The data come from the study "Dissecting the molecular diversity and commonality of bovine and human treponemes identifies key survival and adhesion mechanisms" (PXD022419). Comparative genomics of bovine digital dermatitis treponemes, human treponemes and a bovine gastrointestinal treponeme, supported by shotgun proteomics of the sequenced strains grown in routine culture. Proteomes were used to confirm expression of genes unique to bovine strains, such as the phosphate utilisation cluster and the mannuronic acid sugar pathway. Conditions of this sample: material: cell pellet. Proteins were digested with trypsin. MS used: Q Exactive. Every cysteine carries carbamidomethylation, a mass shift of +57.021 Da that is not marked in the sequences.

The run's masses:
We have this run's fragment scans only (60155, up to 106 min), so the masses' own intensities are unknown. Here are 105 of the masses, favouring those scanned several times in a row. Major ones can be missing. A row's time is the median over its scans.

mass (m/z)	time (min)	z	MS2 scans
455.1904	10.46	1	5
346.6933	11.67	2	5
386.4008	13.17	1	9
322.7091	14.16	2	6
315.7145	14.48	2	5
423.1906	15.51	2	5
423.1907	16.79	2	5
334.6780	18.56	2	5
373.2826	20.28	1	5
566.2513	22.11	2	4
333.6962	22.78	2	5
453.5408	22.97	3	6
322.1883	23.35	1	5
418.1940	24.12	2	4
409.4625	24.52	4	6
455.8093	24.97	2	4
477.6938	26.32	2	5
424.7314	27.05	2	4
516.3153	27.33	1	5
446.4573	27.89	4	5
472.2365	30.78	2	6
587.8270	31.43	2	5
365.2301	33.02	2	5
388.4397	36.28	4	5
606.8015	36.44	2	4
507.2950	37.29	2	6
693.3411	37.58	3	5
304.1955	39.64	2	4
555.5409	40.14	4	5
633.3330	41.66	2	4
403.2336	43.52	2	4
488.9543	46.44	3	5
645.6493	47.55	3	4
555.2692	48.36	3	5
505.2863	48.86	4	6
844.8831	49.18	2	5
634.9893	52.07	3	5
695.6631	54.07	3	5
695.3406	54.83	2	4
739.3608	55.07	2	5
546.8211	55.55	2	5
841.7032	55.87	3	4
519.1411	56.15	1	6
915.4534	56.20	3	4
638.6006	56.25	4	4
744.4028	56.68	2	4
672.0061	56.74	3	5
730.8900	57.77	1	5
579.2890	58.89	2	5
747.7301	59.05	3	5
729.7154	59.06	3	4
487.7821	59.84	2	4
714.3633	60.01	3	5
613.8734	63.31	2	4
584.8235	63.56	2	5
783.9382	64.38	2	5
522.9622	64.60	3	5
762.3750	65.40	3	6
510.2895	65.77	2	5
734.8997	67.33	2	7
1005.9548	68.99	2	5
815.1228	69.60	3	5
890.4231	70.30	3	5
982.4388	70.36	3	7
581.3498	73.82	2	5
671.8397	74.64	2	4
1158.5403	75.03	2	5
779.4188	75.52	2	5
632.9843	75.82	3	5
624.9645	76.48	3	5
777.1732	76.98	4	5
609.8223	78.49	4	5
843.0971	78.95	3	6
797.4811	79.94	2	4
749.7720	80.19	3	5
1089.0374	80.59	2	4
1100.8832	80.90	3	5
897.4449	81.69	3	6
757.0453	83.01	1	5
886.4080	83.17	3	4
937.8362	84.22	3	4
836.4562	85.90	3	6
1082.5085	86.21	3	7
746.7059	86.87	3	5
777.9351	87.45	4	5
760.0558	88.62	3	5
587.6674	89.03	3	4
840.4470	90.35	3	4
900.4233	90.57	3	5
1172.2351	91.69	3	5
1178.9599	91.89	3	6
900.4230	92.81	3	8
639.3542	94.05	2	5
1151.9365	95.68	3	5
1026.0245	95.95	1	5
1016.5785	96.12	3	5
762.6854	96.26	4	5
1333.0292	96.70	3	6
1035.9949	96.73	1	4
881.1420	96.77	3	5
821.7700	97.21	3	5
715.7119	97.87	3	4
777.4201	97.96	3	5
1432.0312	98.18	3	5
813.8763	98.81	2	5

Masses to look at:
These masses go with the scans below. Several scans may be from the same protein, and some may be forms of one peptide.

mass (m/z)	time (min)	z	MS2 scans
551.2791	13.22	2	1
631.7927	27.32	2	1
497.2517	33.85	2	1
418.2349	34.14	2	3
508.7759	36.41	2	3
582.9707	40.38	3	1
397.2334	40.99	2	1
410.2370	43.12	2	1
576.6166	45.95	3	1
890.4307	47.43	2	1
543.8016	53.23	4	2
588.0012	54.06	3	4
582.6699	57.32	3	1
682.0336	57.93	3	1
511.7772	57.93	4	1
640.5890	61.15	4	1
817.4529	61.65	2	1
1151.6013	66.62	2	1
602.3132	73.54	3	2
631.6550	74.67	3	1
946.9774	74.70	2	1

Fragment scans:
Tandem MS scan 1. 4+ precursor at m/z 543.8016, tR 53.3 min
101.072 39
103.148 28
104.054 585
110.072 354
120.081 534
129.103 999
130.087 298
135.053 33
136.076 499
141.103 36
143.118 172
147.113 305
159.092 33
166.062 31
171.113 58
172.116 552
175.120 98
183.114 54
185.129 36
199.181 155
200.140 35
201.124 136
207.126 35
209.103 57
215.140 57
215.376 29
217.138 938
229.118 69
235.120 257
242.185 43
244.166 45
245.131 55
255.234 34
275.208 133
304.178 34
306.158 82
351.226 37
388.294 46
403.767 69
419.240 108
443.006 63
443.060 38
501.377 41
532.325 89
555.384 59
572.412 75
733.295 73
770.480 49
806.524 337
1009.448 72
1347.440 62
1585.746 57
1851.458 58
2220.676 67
Fragment assignments:
147.11 y1
275.21 y2
388.29 y3
501.38 y4
572.41 y5
806.52 y7
403.77 y7++
245.13 b2
129.10 y1-H2O
130.09 y1-NH3
555.38 y5-NH3
217.14 a2
185.13 AL internal
200.14 AK internal
201.12 LD-CO internal
207.13 PH-CO internal
209.10 HA internal
229.12 LD internal
235.12 PH internal
242.19 LK internal
306.16 PHA internal
419.24 IPHA internal
532.33 PHALL internal
104.05 imm(M)
110.07 imm(H)
136.08 imm(Y)
Putative peptide: MLLDSDTAKDYIPHALLKK
Certainty: fairly high, 90%

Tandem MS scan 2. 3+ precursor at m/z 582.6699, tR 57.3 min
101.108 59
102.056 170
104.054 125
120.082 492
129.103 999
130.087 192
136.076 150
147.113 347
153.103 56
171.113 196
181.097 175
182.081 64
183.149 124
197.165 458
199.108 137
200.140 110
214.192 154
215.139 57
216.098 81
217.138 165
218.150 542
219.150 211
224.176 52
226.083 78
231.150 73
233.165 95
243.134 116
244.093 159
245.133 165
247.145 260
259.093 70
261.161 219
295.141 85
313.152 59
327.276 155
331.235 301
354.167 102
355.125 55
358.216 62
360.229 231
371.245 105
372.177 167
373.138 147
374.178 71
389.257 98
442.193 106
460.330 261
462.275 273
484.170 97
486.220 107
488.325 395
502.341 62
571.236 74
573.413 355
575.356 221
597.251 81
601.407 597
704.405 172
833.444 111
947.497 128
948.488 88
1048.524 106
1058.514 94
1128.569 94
Fragment assignments:
147.11 y1
218.15 y2
331.24 y3
462.28 y4
575.36 y5
704.41 y6
833.44 y7
947.50 y8
1048.52 y9
389.26 b3
488.33 b4
601.41 b5
129.10 y1-H2O
130.09 y1-NH3
200.14 y2-H2O
1128.57 y10-NH3
224.18 b2-H2O
371.25 b3-H2O
101.11 a1
214.19 a2
460.33 a4
573.41 a5
295.14 PTN-H2O internal
313.15 PTN internal
354.17 EEL-H2O internal
355.13 NEE-H2O internal
358.22 LMI internal
360.23 IFV internal
372.18 EEL internal
373.14 NEE internal
374.18 ELM internal
442.19 PTNE internal
486.22 NEEL internal
571.24 PTNEE internal
102.06 imm(E)
104.05 imm(M)
120.08 imm(F)
Putative peptide: KIFVIPTNEELMIAK
Certainty: high, 99%

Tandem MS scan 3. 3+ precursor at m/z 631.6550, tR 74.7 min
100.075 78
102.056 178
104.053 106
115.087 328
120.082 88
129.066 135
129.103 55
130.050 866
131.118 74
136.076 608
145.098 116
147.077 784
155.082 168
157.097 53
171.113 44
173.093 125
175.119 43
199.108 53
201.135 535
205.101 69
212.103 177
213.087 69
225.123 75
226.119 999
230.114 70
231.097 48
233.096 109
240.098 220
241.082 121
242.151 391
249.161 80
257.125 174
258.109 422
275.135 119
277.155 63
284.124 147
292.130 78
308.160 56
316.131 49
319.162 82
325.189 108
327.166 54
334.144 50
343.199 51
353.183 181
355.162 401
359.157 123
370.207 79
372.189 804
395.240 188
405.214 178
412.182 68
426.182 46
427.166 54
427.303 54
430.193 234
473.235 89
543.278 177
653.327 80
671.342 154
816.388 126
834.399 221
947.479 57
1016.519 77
Fragment assignments:
147.08 y1
275.14 y2
372.19 y3
473.24 y4
173.09 b2
430.19 b4
543.28 b5
671.34 b6
834.40 b7
947.48 b8
129.07 y1-H2O
130.05 y1-NH3
257.13 y2-H2O
258.11 y2-NH3
355.16 y3-NH3
155.08 b2-H2O
284.12 b3-H2O
412.18 b4-H2O
653.33 b6-H2O
816.39 b7-H2O
145.10 a2
171.11 TP-CO internal
199.11 TP internal
205.10 TM-CO internal
212.10 QT-H2O internal
213.09 TE-H2O internal
226.12 PQ internal
230.11 QT internal
231.10 TE internal
233.10 TM internal
242.15 QI internal
249.16 YI-CO internal
277.16 YI internal
292.13 QY internal
316.13 TMT-H2O internal
325.19 LQT-H2O internal
327.17 TPQ internal
334.14 TMT internal
343.20 LQT internal
359.16 TEQ internal
370.21 QIQ internal
405.21 IQY internal
102.06 imm(E)
104.05 imm(M)
136.08 imm(Y)
Putative peptide: ATEQIQYILQTMTPQQ
Certainty: high, 99%

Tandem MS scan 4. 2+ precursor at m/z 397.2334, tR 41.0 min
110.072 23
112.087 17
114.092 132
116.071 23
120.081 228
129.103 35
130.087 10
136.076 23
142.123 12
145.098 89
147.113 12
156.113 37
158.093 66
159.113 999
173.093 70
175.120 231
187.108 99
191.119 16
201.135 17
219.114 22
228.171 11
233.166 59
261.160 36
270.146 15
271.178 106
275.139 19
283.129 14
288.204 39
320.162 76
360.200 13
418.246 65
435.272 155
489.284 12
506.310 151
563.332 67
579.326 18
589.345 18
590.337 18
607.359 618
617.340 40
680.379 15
Fragment assignments:
175.12 y1
288.20 y2
435.27 y3
506.31 y4
607.36 y5
187.11 b2
158.09 y1-NH3
271.18 y2-NH3
418.25 y3-NH3
489.28 y4-NH3
589.35 y5-H2O
590.34 y5-NH3
270.15 b3-H2O
159.11 a2
145.10 TA-CO internal
173.09 TA internal
191.12 AF-CO internal
219.11 AF internal
233.17 FL-CO internal
261.16 FL internal
320.16 TAF internal
112.09 imm(R-NH3)
120.08 imm(F)
Putative peptide: SVTAFLR
Certainty: high, 99%

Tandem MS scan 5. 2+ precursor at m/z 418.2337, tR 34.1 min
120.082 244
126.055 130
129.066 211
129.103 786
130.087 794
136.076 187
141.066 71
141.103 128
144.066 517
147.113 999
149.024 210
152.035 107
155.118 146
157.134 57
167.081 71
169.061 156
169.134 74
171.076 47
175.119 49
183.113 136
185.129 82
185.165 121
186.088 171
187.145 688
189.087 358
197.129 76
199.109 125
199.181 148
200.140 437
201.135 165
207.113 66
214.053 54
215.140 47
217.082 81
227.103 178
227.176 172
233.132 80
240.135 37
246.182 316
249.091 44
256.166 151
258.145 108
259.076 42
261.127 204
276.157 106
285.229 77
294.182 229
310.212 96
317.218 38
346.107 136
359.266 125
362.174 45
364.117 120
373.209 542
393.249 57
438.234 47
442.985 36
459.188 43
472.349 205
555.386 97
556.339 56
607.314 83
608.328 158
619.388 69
Fragment assignments:
147.11 y1
246.18 y2
359.27 y3
472.35 y4
619.39 y5
217.08 b2
364.12 b3
129.10 y1-H2O
130.09 y1-NH3
555.39 y5-CH4SO
346.11 b3-H2O
459.19 b4-H2O
189.09 a2
362.17 TM[Oxidation]L internal
Putative peptide: DTM[Oxidation]LLVK
Certainty: high, 99%

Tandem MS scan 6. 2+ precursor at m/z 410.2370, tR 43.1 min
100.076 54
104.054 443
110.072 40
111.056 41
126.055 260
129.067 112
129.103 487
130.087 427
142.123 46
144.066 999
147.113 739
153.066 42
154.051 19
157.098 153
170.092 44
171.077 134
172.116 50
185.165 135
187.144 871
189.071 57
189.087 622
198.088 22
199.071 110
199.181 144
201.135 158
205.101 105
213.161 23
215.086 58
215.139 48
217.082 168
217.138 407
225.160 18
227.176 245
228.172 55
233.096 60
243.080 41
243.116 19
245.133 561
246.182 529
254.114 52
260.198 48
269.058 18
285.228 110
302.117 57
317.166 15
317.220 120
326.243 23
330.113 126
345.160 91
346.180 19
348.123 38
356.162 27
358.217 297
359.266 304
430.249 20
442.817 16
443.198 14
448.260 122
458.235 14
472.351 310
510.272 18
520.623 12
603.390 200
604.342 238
Relative to scan 5, this peptide measures about 15.99 Da lighter. Shared peaks include scan 5's b2, y1, y2, y3 and y4. Shifted by that mass: that scan's b3 to 348.12, y5 to 603.39.
Fragment assignments:
147.11 y1
246.18 y2
359.27 y3
472.35 y4
603.39 y5
217.08 b2
348.12 b3
129.10 y1-H2O
130.09 y1-NH3
228.17 y2-H2O
199.07 b2-H2O
330.11 b3-H2O
443.20 b4-H2O
189.09 a2
326.24 LLV internal
346.18 TML internal
358.22 MLL internal
104.05 imm(M)
Putative peptide: DTMLLVK
Certainty: high, 99%

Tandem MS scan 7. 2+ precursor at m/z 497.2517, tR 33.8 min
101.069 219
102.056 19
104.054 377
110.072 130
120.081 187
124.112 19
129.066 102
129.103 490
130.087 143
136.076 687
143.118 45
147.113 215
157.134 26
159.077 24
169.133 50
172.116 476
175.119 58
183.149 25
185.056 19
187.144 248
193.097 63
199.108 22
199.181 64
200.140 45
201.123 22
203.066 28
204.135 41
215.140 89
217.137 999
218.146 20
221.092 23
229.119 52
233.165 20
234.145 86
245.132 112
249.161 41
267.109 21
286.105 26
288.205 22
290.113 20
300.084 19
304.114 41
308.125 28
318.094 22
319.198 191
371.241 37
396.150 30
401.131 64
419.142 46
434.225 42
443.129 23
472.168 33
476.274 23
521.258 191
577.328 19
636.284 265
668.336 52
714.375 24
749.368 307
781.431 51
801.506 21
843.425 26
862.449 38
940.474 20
Fragment assignments:
147.11 y1
319.20 y3
434.23 y4
521.26 y5
636.28 y6
749.37 y7
862.45 y8
245.13 b2
129.10 y1-H2O
130.09 y1-NH3
200.14 y2-H2O
201.12 y2-NH3
217.14 a2
185.06 DS-H2O internal
203.07 DS internal
229.12 LD internal
286.11 SDT-H2O internal
300.08 DSD-H2O internal
304.11 SDT internal
318.09 DSD internal
419.14 DSDT internal
104.05 imm(M)
Putative peptide: MLLDSDTAK
Certainty: high, 99%
Another precursor seems to contribute: GASGYLPEHTLESK (3+, m/z 496.92): b2 129.07, y2 234.15, y4 476.27, y6 714.38, y7 843.43, y8 940.47

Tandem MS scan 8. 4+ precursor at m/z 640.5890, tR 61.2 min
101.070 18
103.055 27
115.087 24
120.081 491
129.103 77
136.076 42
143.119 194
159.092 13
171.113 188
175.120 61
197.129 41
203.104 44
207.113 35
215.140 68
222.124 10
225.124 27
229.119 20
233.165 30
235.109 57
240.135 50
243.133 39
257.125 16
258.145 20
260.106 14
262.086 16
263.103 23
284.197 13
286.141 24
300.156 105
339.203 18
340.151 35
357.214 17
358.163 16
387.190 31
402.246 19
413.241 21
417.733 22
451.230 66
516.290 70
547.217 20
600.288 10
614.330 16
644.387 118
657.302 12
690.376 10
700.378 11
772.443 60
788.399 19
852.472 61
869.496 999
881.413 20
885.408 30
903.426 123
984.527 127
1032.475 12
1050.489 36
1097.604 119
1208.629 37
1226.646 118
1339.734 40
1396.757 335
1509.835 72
Fragment assignments:
175.12 y1
402.25 y3
516.29 y4
644.39 y5
772.44 y6
869.50 y7
984.53 y8
1097.60 y9
1226.65 y10
1339.73 y11
1396.76 y12
1509.84 y13
258.15 b2
357.21 b3
788.40 b7
903.43 b8
1050.49 b9
852.47 y7-NH3
1208.63 y10-H2O
240.14 b2-H2O
339.20 b3-H2O
600.29 b5-H2O
657.30 b6-H2O
885.41 b8-H2O
1032.48 b9-H2O
143.12 GL-CO internal
171.11 GL internal
215.14 LE-CO internal
225.12 LE-H2O internal
229.12 LD internal
235.11 DF-CO internal
243.13 LE internal
260.11 VC internal
262.09 CT internal
263.10 DF internal
284.20 LGL internal
286.14 GLD internal
300.16 GLE internal
340.15 EID-H2O internal
358.16 EID internal
387.19 TGLD internal
413.24 LGLE internal
101.07 imm(Q)
120.08 imm(F)
Putative peptide: EKVCTGLDFLGLEIDPQKNNIR
Certainty: high, 99%

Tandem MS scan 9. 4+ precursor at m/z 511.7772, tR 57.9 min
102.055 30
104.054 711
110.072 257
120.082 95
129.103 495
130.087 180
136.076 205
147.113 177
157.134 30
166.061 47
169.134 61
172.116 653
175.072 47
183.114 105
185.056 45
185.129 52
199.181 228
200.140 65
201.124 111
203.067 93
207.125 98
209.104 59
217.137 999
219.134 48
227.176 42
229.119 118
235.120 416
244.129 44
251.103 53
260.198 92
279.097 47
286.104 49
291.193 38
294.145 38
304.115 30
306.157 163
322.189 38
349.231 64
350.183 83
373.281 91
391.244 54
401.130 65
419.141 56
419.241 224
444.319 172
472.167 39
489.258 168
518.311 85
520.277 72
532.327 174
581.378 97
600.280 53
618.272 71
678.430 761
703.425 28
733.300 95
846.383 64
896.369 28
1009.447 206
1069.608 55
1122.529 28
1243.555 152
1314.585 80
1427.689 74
Relative to scan 1, this peptide measures about 128.10 Da lighter. The peaks in common include scan 1's y1. Shifted by that mass: that scan's y3 to 260.20 (y2 here), y4 to 373.28 (y3 here), y5 to 444.32 (y4 here), y7 to 678.43 (y6 here).
Fragment assignments:
147.11 y1
260.20 y2
373.28 y3
444.32 y4
581.38 y5
291.19 y5++
678.43 y6
1069.61 y9
129.10 y1-H2O
130.09 y1-NH3
217.14 a2
157.13 AL-CO internal
175.07 DS-CO internal
185.06 DS-H2O internal
185.13 AL internal
199.18 LL-CO internal
200.14 AK internal
201.12 LD-CO internal
203.07 DS internal
207.13 PH-CO internal
209.10 HA internal
227.18 LL internal
229.12 LD internal
235.12 PH internal
244.13 KD internal
251.10 DY-CO internal
279.10 DY internal
286.10 SDT-H2O internal
304.12 SDT internal
306.16 PHA internal
322.19 HAL internal
419.14 DSDT internal
419.24 IPHA internal
520.28 KDYI internal
532.33 PHALL internal
104.05 imm(M)
110.07 imm(H)
136.08 imm(Y)
Putative peptide: MLLDSDTAKDYIPHALLK
Certainty: fairly high, 90%

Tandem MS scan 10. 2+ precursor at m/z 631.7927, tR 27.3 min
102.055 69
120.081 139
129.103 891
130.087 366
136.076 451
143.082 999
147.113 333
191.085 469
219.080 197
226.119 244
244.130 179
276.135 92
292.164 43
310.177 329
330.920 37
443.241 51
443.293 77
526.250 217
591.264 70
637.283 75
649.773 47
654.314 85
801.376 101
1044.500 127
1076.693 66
Fragment assignments:
147.11 y1
310.18 y2
526.25 y4
654.31 y5
801.38 y6
1044.50 y8
219.08 b2
129.10 y1-H2O
130.09 y1-NH3
292.16 y2-H2O
637.28 y5-NH3
591.26 b5-H2O
191.09 a2
244.13 DK internal
276.14 FQ internal
102.06 imm(E)
120.08 imm(F)
136.08 imm(Y)
Putative peptide: SMDKFQSEYK
Certainty: high, 99%

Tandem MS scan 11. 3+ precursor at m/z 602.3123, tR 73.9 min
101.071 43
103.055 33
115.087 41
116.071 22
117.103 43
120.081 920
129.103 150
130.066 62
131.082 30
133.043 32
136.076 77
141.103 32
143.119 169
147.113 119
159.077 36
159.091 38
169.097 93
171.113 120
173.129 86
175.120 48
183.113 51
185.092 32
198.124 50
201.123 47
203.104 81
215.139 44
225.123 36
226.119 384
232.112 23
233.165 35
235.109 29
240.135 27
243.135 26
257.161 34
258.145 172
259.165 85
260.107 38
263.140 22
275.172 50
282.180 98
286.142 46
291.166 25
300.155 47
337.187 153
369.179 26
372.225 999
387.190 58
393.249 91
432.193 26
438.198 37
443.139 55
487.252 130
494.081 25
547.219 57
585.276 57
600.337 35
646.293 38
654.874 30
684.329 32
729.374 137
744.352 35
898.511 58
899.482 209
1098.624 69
Fragment assignments:
147.11 y1
275.17 y2
372.23 y3
487.25 y4
600.34 y5
729.37 y6
899.48 y8
260.11 b2
646.29 b6
129.10 y1-H2O
257.16 y2-H2O
258.15 y2-NH3
232.11 a2
131.08 TG-CO internal
143.12 GL-CO internal
159.08 TG internal
171.11 GL internal
198.12 PQ-CO internal
215.14 LE-CO internal
225.12 LE-H2O internal
226.12 PQ internal
243.14 LE internal
286.14 GLD internal
300.16 GLE internal
387.19 TGLD internal
432.19 CTGL internal
101.07 imm(Q)
120.08 imm(F)
133.04 imm(C(cam))
Putative peptide: VCTGLDFLGLEIDPQK
Certainty: high, 99%

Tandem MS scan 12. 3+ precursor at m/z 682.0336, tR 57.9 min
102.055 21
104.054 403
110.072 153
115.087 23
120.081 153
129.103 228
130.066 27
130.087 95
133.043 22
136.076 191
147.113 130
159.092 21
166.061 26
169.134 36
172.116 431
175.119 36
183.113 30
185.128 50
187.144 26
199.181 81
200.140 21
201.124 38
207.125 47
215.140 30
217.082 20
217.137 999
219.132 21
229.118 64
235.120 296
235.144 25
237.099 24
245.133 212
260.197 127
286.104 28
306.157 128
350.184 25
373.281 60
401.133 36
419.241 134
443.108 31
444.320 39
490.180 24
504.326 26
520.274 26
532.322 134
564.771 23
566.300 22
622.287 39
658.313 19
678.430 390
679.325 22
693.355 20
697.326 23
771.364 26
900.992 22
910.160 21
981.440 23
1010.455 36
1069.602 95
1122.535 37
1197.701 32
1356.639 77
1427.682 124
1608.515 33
The same neutral mass as scan 9, in a different charge state and at about the same time. Shared peaks include scan 9's y1, y2, y3, y4, y6 and y9.
Fragment assignments:
147.11 y1
260.20 y2
373.28 y3
187.14 y3++
444.32 y4
678.43 y6
1069.60 y9
1197.70 y10
245.13 b2
129.10 y1-H2O
130.09 y1-NH3
217.14 a2
185.13 AL internal
200.14 AK internal
201.12 LD-CO internal
207.13 PH-CO internal
217.08 DT internal
229.12 LD internal
235.12 PH internal
306.16 PHA internal
419.24 IPHA internal
520.27 KDYI internal
532.32 PHALL internal
104.05 imm(M)
110.07 imm(H)
136.08 imm(Y)
Putative peptide: MLLDSDTAKDYIPHALLK
Certainty: fairly high, 90%

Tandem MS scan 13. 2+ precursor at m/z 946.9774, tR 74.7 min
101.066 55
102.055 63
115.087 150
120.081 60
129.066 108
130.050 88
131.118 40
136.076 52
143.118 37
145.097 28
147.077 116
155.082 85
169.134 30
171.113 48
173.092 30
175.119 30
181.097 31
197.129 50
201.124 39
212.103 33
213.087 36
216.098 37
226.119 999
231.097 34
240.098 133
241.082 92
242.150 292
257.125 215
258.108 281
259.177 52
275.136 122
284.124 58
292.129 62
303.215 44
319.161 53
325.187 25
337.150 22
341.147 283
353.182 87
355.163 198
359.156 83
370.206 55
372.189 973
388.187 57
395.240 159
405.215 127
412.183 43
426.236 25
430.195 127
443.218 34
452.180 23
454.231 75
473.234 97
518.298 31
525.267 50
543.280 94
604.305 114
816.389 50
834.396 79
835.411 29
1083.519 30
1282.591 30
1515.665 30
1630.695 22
The same neutral mass as scan 3, at another charge and at about the same time. Shared peaks include that scan's b2, b4, b5, b7, y1, y2, y3 and y4.
Fragment assignments:
147.08 y1
275.14 y2
372.19 y3
473.23 y4
173.09 b2
430.20 b4
543.28 b5
834.40 b7
130.05 y1-NH3
257.13 y2-H2O
258.11 y2-NH3
355.16 y3-NH3
155.08 b2-H2O
284.12 b3-H2O
412.18 b4-H2O
525.27 b5-H2O
816.39 b7-H2O
145.10 a2
341.15 TEQ-H2O internal
359.16 TEQ internal
405.22 IQY internal
518.30 IQYI internal
102.06 imm(E)
136.08 imm(Y)
Putative peptide: ATEQIQYILQTMTPQQ
Certainty: high, 99%
Another precursor seems to contribute: AGLQPGADISIALDCASSELFDEGDRK (3+, m/z 945.79): b2 129.07, b3 242.15, y2 303.22, b4 370.21, y5 604.31, y11 1282.59

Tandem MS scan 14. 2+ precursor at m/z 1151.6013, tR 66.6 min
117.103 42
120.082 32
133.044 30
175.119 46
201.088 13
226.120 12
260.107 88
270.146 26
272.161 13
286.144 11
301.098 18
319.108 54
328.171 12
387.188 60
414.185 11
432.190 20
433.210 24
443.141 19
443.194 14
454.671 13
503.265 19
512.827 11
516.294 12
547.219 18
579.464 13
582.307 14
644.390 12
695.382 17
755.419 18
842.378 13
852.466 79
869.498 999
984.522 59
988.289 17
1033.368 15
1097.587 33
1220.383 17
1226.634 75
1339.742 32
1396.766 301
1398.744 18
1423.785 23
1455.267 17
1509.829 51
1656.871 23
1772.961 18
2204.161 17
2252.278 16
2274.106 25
Against scan 8, the neutral mass is about 257.14 Da lighter. The peaks in common include scan 8's y5, y7, y8, y9, y10, y11, y12 and y13.
Fragment assignments:
175.12 y1
516.29 y4
644.39 y5
869.50 y7
984.52 y8
1097.59 y9
1226.63 y10
1339.74 y11
1396.77 y12
1509.83 y13
755.42 y13++
260.11 b2
852.47 y7-NH3
226.12 PQ internal
272.16 TGL internal
301.10 CTG-H2O internal
319.11 CTG internal
387.19 TGLD internal
432.19 CTGL internal
433.21 GLDF internal
695.38 PQKNNI internal
120.08 imm(F)
133.04 imm(C(cam))
Putative peptide: VCTGLDFLGLEIDPQKNNIR
Certainty: high, 99%

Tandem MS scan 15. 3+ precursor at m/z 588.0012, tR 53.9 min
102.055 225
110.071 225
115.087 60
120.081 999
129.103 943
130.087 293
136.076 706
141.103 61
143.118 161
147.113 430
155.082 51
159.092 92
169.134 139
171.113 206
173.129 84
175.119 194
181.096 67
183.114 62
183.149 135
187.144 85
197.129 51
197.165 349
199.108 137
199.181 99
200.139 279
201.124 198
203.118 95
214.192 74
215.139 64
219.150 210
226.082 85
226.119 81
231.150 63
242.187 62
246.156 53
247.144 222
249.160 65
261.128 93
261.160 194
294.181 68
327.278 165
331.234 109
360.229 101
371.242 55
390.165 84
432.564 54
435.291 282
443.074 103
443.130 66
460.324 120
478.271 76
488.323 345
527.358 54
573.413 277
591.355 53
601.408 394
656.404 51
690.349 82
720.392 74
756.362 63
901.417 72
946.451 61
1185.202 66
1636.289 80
Relative to scan 2, this peptide measures about 15.99 Da heavier. Shared peaks include that scan's b4, b5, y1 and y3. Shifted by that mass: scan 2's y4 to 478.27, y5 to 591.36, y6 to 720.39.
Fragment assignments:
147.11 y1
331.23 y3
478.27 y4
591.36 y5
720.39 y6
242.19 b2
488.32 b4
601.41 b5
129.10 y1-H2O
130.09 y1-NH3
200.14 y2-H2O
201.12 y2-NH3
527.36 y5-CH4SO
946.45 y8-NH3
371.24 b3-H2O
214.19 a2
573.41 a5
360.23 IFV internal
102.06 imm(E)
120.08 imm(F)
Putative peptide: KIFVIPTNEELM[Oxidation]IAK
Certainty: high, 99%

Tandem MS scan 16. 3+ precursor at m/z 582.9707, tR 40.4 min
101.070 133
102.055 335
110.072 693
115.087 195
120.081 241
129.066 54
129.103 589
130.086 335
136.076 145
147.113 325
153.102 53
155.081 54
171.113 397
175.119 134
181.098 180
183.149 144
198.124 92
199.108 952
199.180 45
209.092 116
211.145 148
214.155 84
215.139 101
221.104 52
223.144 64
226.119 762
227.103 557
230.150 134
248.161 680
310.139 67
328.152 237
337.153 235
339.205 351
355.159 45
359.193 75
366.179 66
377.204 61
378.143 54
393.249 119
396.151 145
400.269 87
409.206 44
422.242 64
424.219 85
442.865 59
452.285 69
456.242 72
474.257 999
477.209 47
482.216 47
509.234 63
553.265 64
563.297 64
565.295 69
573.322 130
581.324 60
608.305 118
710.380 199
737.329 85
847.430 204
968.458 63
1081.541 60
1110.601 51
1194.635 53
Fragment assignments:
147.11 y1
248.16 y2
377.20 y3
474.26 y4
573.32 y5
710.38 y6
968.46 y8
1081.54 y9
1194.64 y10
199.11 b2
328.15 b3
553.27 b5
129.10 y1-H2O
130.09 y1-NH3
230.15 y2-H2O
359.19 y3-H2O
456.24 y4-H2O
181.10 b2-H2O
310.14 b3-H2O
171.11 a2
198.12 PQ-CO internal
209.09 PE-H2O internal
226.12 PQ internal
227.10 PE internal
339.21 PQI internal
366.18 EHV internal
378.14 EEH-H2O internal
396.15 EEH internal
452.29 PQII internal
509.23 IEEH internal
101.07 imm(Q)
102.06 imm(E)
110.07 imm(H)
Putative peptide: TPEPQIIEEHVPETK
Certainty: high, 99%

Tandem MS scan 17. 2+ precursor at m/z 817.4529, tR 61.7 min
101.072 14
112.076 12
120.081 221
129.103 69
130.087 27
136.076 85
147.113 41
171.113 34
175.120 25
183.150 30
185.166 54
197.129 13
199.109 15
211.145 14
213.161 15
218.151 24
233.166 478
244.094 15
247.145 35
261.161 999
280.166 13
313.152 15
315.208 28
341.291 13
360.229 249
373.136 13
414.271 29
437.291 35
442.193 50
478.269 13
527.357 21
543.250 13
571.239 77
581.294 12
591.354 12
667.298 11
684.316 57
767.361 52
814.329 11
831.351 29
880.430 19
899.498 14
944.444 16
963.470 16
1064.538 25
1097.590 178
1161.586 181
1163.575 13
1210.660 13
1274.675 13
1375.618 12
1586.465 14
Compared with scan 15, the neutral mass is about 128.09 Da lighter. The peaks in common include that scan's y1, y4 and y5. Moved by the same mass: that scan's b4 to 360.23 (b3 here).
Fragment assignments:
147.11 y1
218.15 y2
478.27 y4
591.35 y5
1064.54 y9
1161.59 y10
581.29 y10++
1274.68 y11
261.16 b2
360.23 b3
129.10 y1-H2O
130.09 y1-NH3
414.27 y4-CH4SO
527.36 y5-CH4SO
1097.59 y10-CH4SO
233.17 a2
171.11 PT-CO internal
183.15 IP-CO internal
185.17 VI-CO internal
199.11 PT internal
211.15 IP internal
213.16 VI internal
244.09 NE internal
247.15 FV internal
313.15 PTN internal
373.14 NEE internal
442.19 PTNE internal
571.24 PTNEE internal
120.08 imm(F)
Putative peptide: IFVIPTNEELM[Oxidation]IAK
Certainty: high, 99%

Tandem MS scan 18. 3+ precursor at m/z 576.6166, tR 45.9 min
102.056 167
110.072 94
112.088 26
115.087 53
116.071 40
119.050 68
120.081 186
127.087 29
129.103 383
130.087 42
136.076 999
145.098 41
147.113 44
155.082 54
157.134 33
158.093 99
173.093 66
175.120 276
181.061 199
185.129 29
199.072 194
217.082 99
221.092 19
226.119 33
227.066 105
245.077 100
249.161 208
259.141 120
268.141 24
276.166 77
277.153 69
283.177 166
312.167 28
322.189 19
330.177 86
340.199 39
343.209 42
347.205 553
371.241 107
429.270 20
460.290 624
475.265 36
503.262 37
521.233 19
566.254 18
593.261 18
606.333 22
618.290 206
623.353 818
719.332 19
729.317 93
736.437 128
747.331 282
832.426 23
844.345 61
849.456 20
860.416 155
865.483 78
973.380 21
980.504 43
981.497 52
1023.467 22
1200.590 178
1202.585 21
Fragment assignments: no assignments
Putative peptide: no peptide assigned
Seems to contain ions of: EDPGKGYDELYIATR (3+, m/z 576.28): y1 175.12, b2 245.08, y2 276.17, y3 347.21, y4 460.29, y5 623.35, y6 736.44, b7 747.33, y7 865.48, y8 980.50, y10 1200.59

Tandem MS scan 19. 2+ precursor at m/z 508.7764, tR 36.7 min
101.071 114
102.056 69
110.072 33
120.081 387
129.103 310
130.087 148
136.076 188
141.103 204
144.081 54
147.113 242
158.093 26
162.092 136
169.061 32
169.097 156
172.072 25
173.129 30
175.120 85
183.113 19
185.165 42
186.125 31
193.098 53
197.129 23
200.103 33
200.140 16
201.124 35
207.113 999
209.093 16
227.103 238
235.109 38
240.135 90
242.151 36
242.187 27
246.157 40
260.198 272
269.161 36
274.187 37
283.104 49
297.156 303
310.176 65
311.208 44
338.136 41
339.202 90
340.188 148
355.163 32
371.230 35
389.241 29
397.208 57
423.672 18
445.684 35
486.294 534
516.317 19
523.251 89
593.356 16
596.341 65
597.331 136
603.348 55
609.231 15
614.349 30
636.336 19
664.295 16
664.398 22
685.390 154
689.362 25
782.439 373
Fragment assignments:
147.11 y1
260.20 y2
389.24 y3
486.29 y4
614.35 y5
685.39 y6
782.44 y7
235.11 b2
129.10 y1-H2O
130.09 y1-NH3
242.19 y2-H2O
371.23 y3-H2O
596.34 y5-H2O
597.33 y5-NH3
207.11 a2
141.10 PA-CO internal
169.10 PA internal
200.10 AQ internal
209.09 PE-H2O internal
227.10 PE internal
297.16 PAQ internal
340.19 PEI internal
355.16 QPE internal
523.25 PAQPE internal
636.34 PAQPEI internal
101.07 imm(Q)
102.06 imm(E)
120.08 imm(F)
Putative peptide: SFPAQPEIK
Certainty: high, 99%

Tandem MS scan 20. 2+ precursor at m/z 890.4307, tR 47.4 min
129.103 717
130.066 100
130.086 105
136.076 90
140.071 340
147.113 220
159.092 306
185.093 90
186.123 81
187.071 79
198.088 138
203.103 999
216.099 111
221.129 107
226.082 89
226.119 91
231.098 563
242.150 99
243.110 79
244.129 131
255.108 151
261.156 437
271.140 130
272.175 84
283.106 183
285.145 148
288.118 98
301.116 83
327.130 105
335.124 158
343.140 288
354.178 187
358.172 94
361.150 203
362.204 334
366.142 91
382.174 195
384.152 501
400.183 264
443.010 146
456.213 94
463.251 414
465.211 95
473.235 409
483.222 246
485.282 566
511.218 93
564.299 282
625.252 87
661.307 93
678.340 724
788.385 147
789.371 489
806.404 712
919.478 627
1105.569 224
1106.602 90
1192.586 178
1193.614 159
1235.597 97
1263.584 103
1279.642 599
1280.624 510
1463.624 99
Fragment assignments:
147.11 y1
261.16 y2
362.20 y3
463.25 y4
564.30 y5
678.34 y6
806.40 y7
919.48 y8
1105.57 y9
1192.59 y10
1279.64 y11
231.10 b2
288.12 b3
129.10 y1-H2O
130.09 y1-NH3
244.13 y2-NH3
661.31 y6-NH3
788.39 y7-H2O
789.37 y7-NH3
327.13 b4-H2O
384.15 b5-H2O
483.22 b6-H2O
203.10 a2
187.07 EG internal
198.09 NT-H2O internal
216.10 NT internal
242.15 IQ internal
243.11 QN internal
271.14 GGGV internal
301.12 EGGG internal
343.14 SSW-H2O internal
361.15 SSW internal
159.09 imm(W)
Putative peptide: TEGGGVSSWIQNTTTNK
Certainty: high, 99%

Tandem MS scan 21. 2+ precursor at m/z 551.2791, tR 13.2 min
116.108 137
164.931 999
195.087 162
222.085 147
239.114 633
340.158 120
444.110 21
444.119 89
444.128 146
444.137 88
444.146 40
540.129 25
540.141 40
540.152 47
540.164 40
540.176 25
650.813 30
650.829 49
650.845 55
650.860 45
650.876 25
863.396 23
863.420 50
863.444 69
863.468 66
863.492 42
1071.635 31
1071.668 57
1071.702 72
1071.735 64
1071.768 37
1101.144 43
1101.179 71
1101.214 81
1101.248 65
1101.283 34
Fragment assignments: no assignments
Putative peptide: no reliable match

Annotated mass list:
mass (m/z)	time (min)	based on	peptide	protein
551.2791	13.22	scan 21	unassigned	-
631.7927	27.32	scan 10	SMDKFQSEYK	ycaM
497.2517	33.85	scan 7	MLLDSDTAK	ycaM
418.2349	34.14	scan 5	DTM[Oxidation]LLVK	ackA
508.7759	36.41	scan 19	SFPAQPEIK	Uncharacterized protein (A0A0B7GX56)
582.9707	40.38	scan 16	TPEPQIIEEHVPETK	Uncharacterized protein (A0A0B7GX56)
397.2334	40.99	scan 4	SVTAFLR	ycaM
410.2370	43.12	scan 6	DTMLLVK	ackA
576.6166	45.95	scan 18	unassigned	-
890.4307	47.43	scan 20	TEGGGVSSWIQNTTTNK	ycaM
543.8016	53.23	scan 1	MLLDSDTAKDYIPHALLKK	ycaM
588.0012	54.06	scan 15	KIFVIPTNEELM[Oxidation]IAK	ackA
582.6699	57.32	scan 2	KIFVIPTNEELMIAK	ackA
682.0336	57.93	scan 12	MLLDSDTAKDYIPHALLK	ycaM
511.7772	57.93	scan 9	MLLDSDTAKDYIPHALLK	ycaM
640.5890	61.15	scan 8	EKVCTGLDFLGLEIDPQKNNIR	ackA
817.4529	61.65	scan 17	IFVIPTNEELM[Oxidation]IAK	ackA
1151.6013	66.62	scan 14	VCTGLDFLGLEIDPQKNNIR	ackA
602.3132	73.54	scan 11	VCTGLDFLGLEIDPQK	ackA
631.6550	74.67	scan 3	ATEQIQYILQTMTPQQ	Uncharacterized protein (A0A0B7GX56)
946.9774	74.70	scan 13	ATEQIQYILQTMTPQQ	Uncharacterized protein (A0A0B7GX56)

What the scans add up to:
- Scans 1, 4, 7, 9, 10, 12 and 20: 6 peptides of Amino acid permease (ycaM, A0A0B7GTE5, Treponema phagedenis). These scans cover residues 67-83, 321-339, 369-375 and 402-411 of its 477 residues.
- Scans 2, 5, 6, 8, 11, 14, 15 and 17: 6 peptides of Acetate kinase (ackA, A0A0B7H073, Treponema phagedenis). These scans cover residues 340-361 and 375-396 of its 396 residues.
- Scans 3, 13, 16 and 19: 3 peptides of Uncharacterized protein (FUT82_05430, A0A0B7GX56, Treponema phagedenis). These scans cover residues 270-293 and 408-423 of its 423 residues.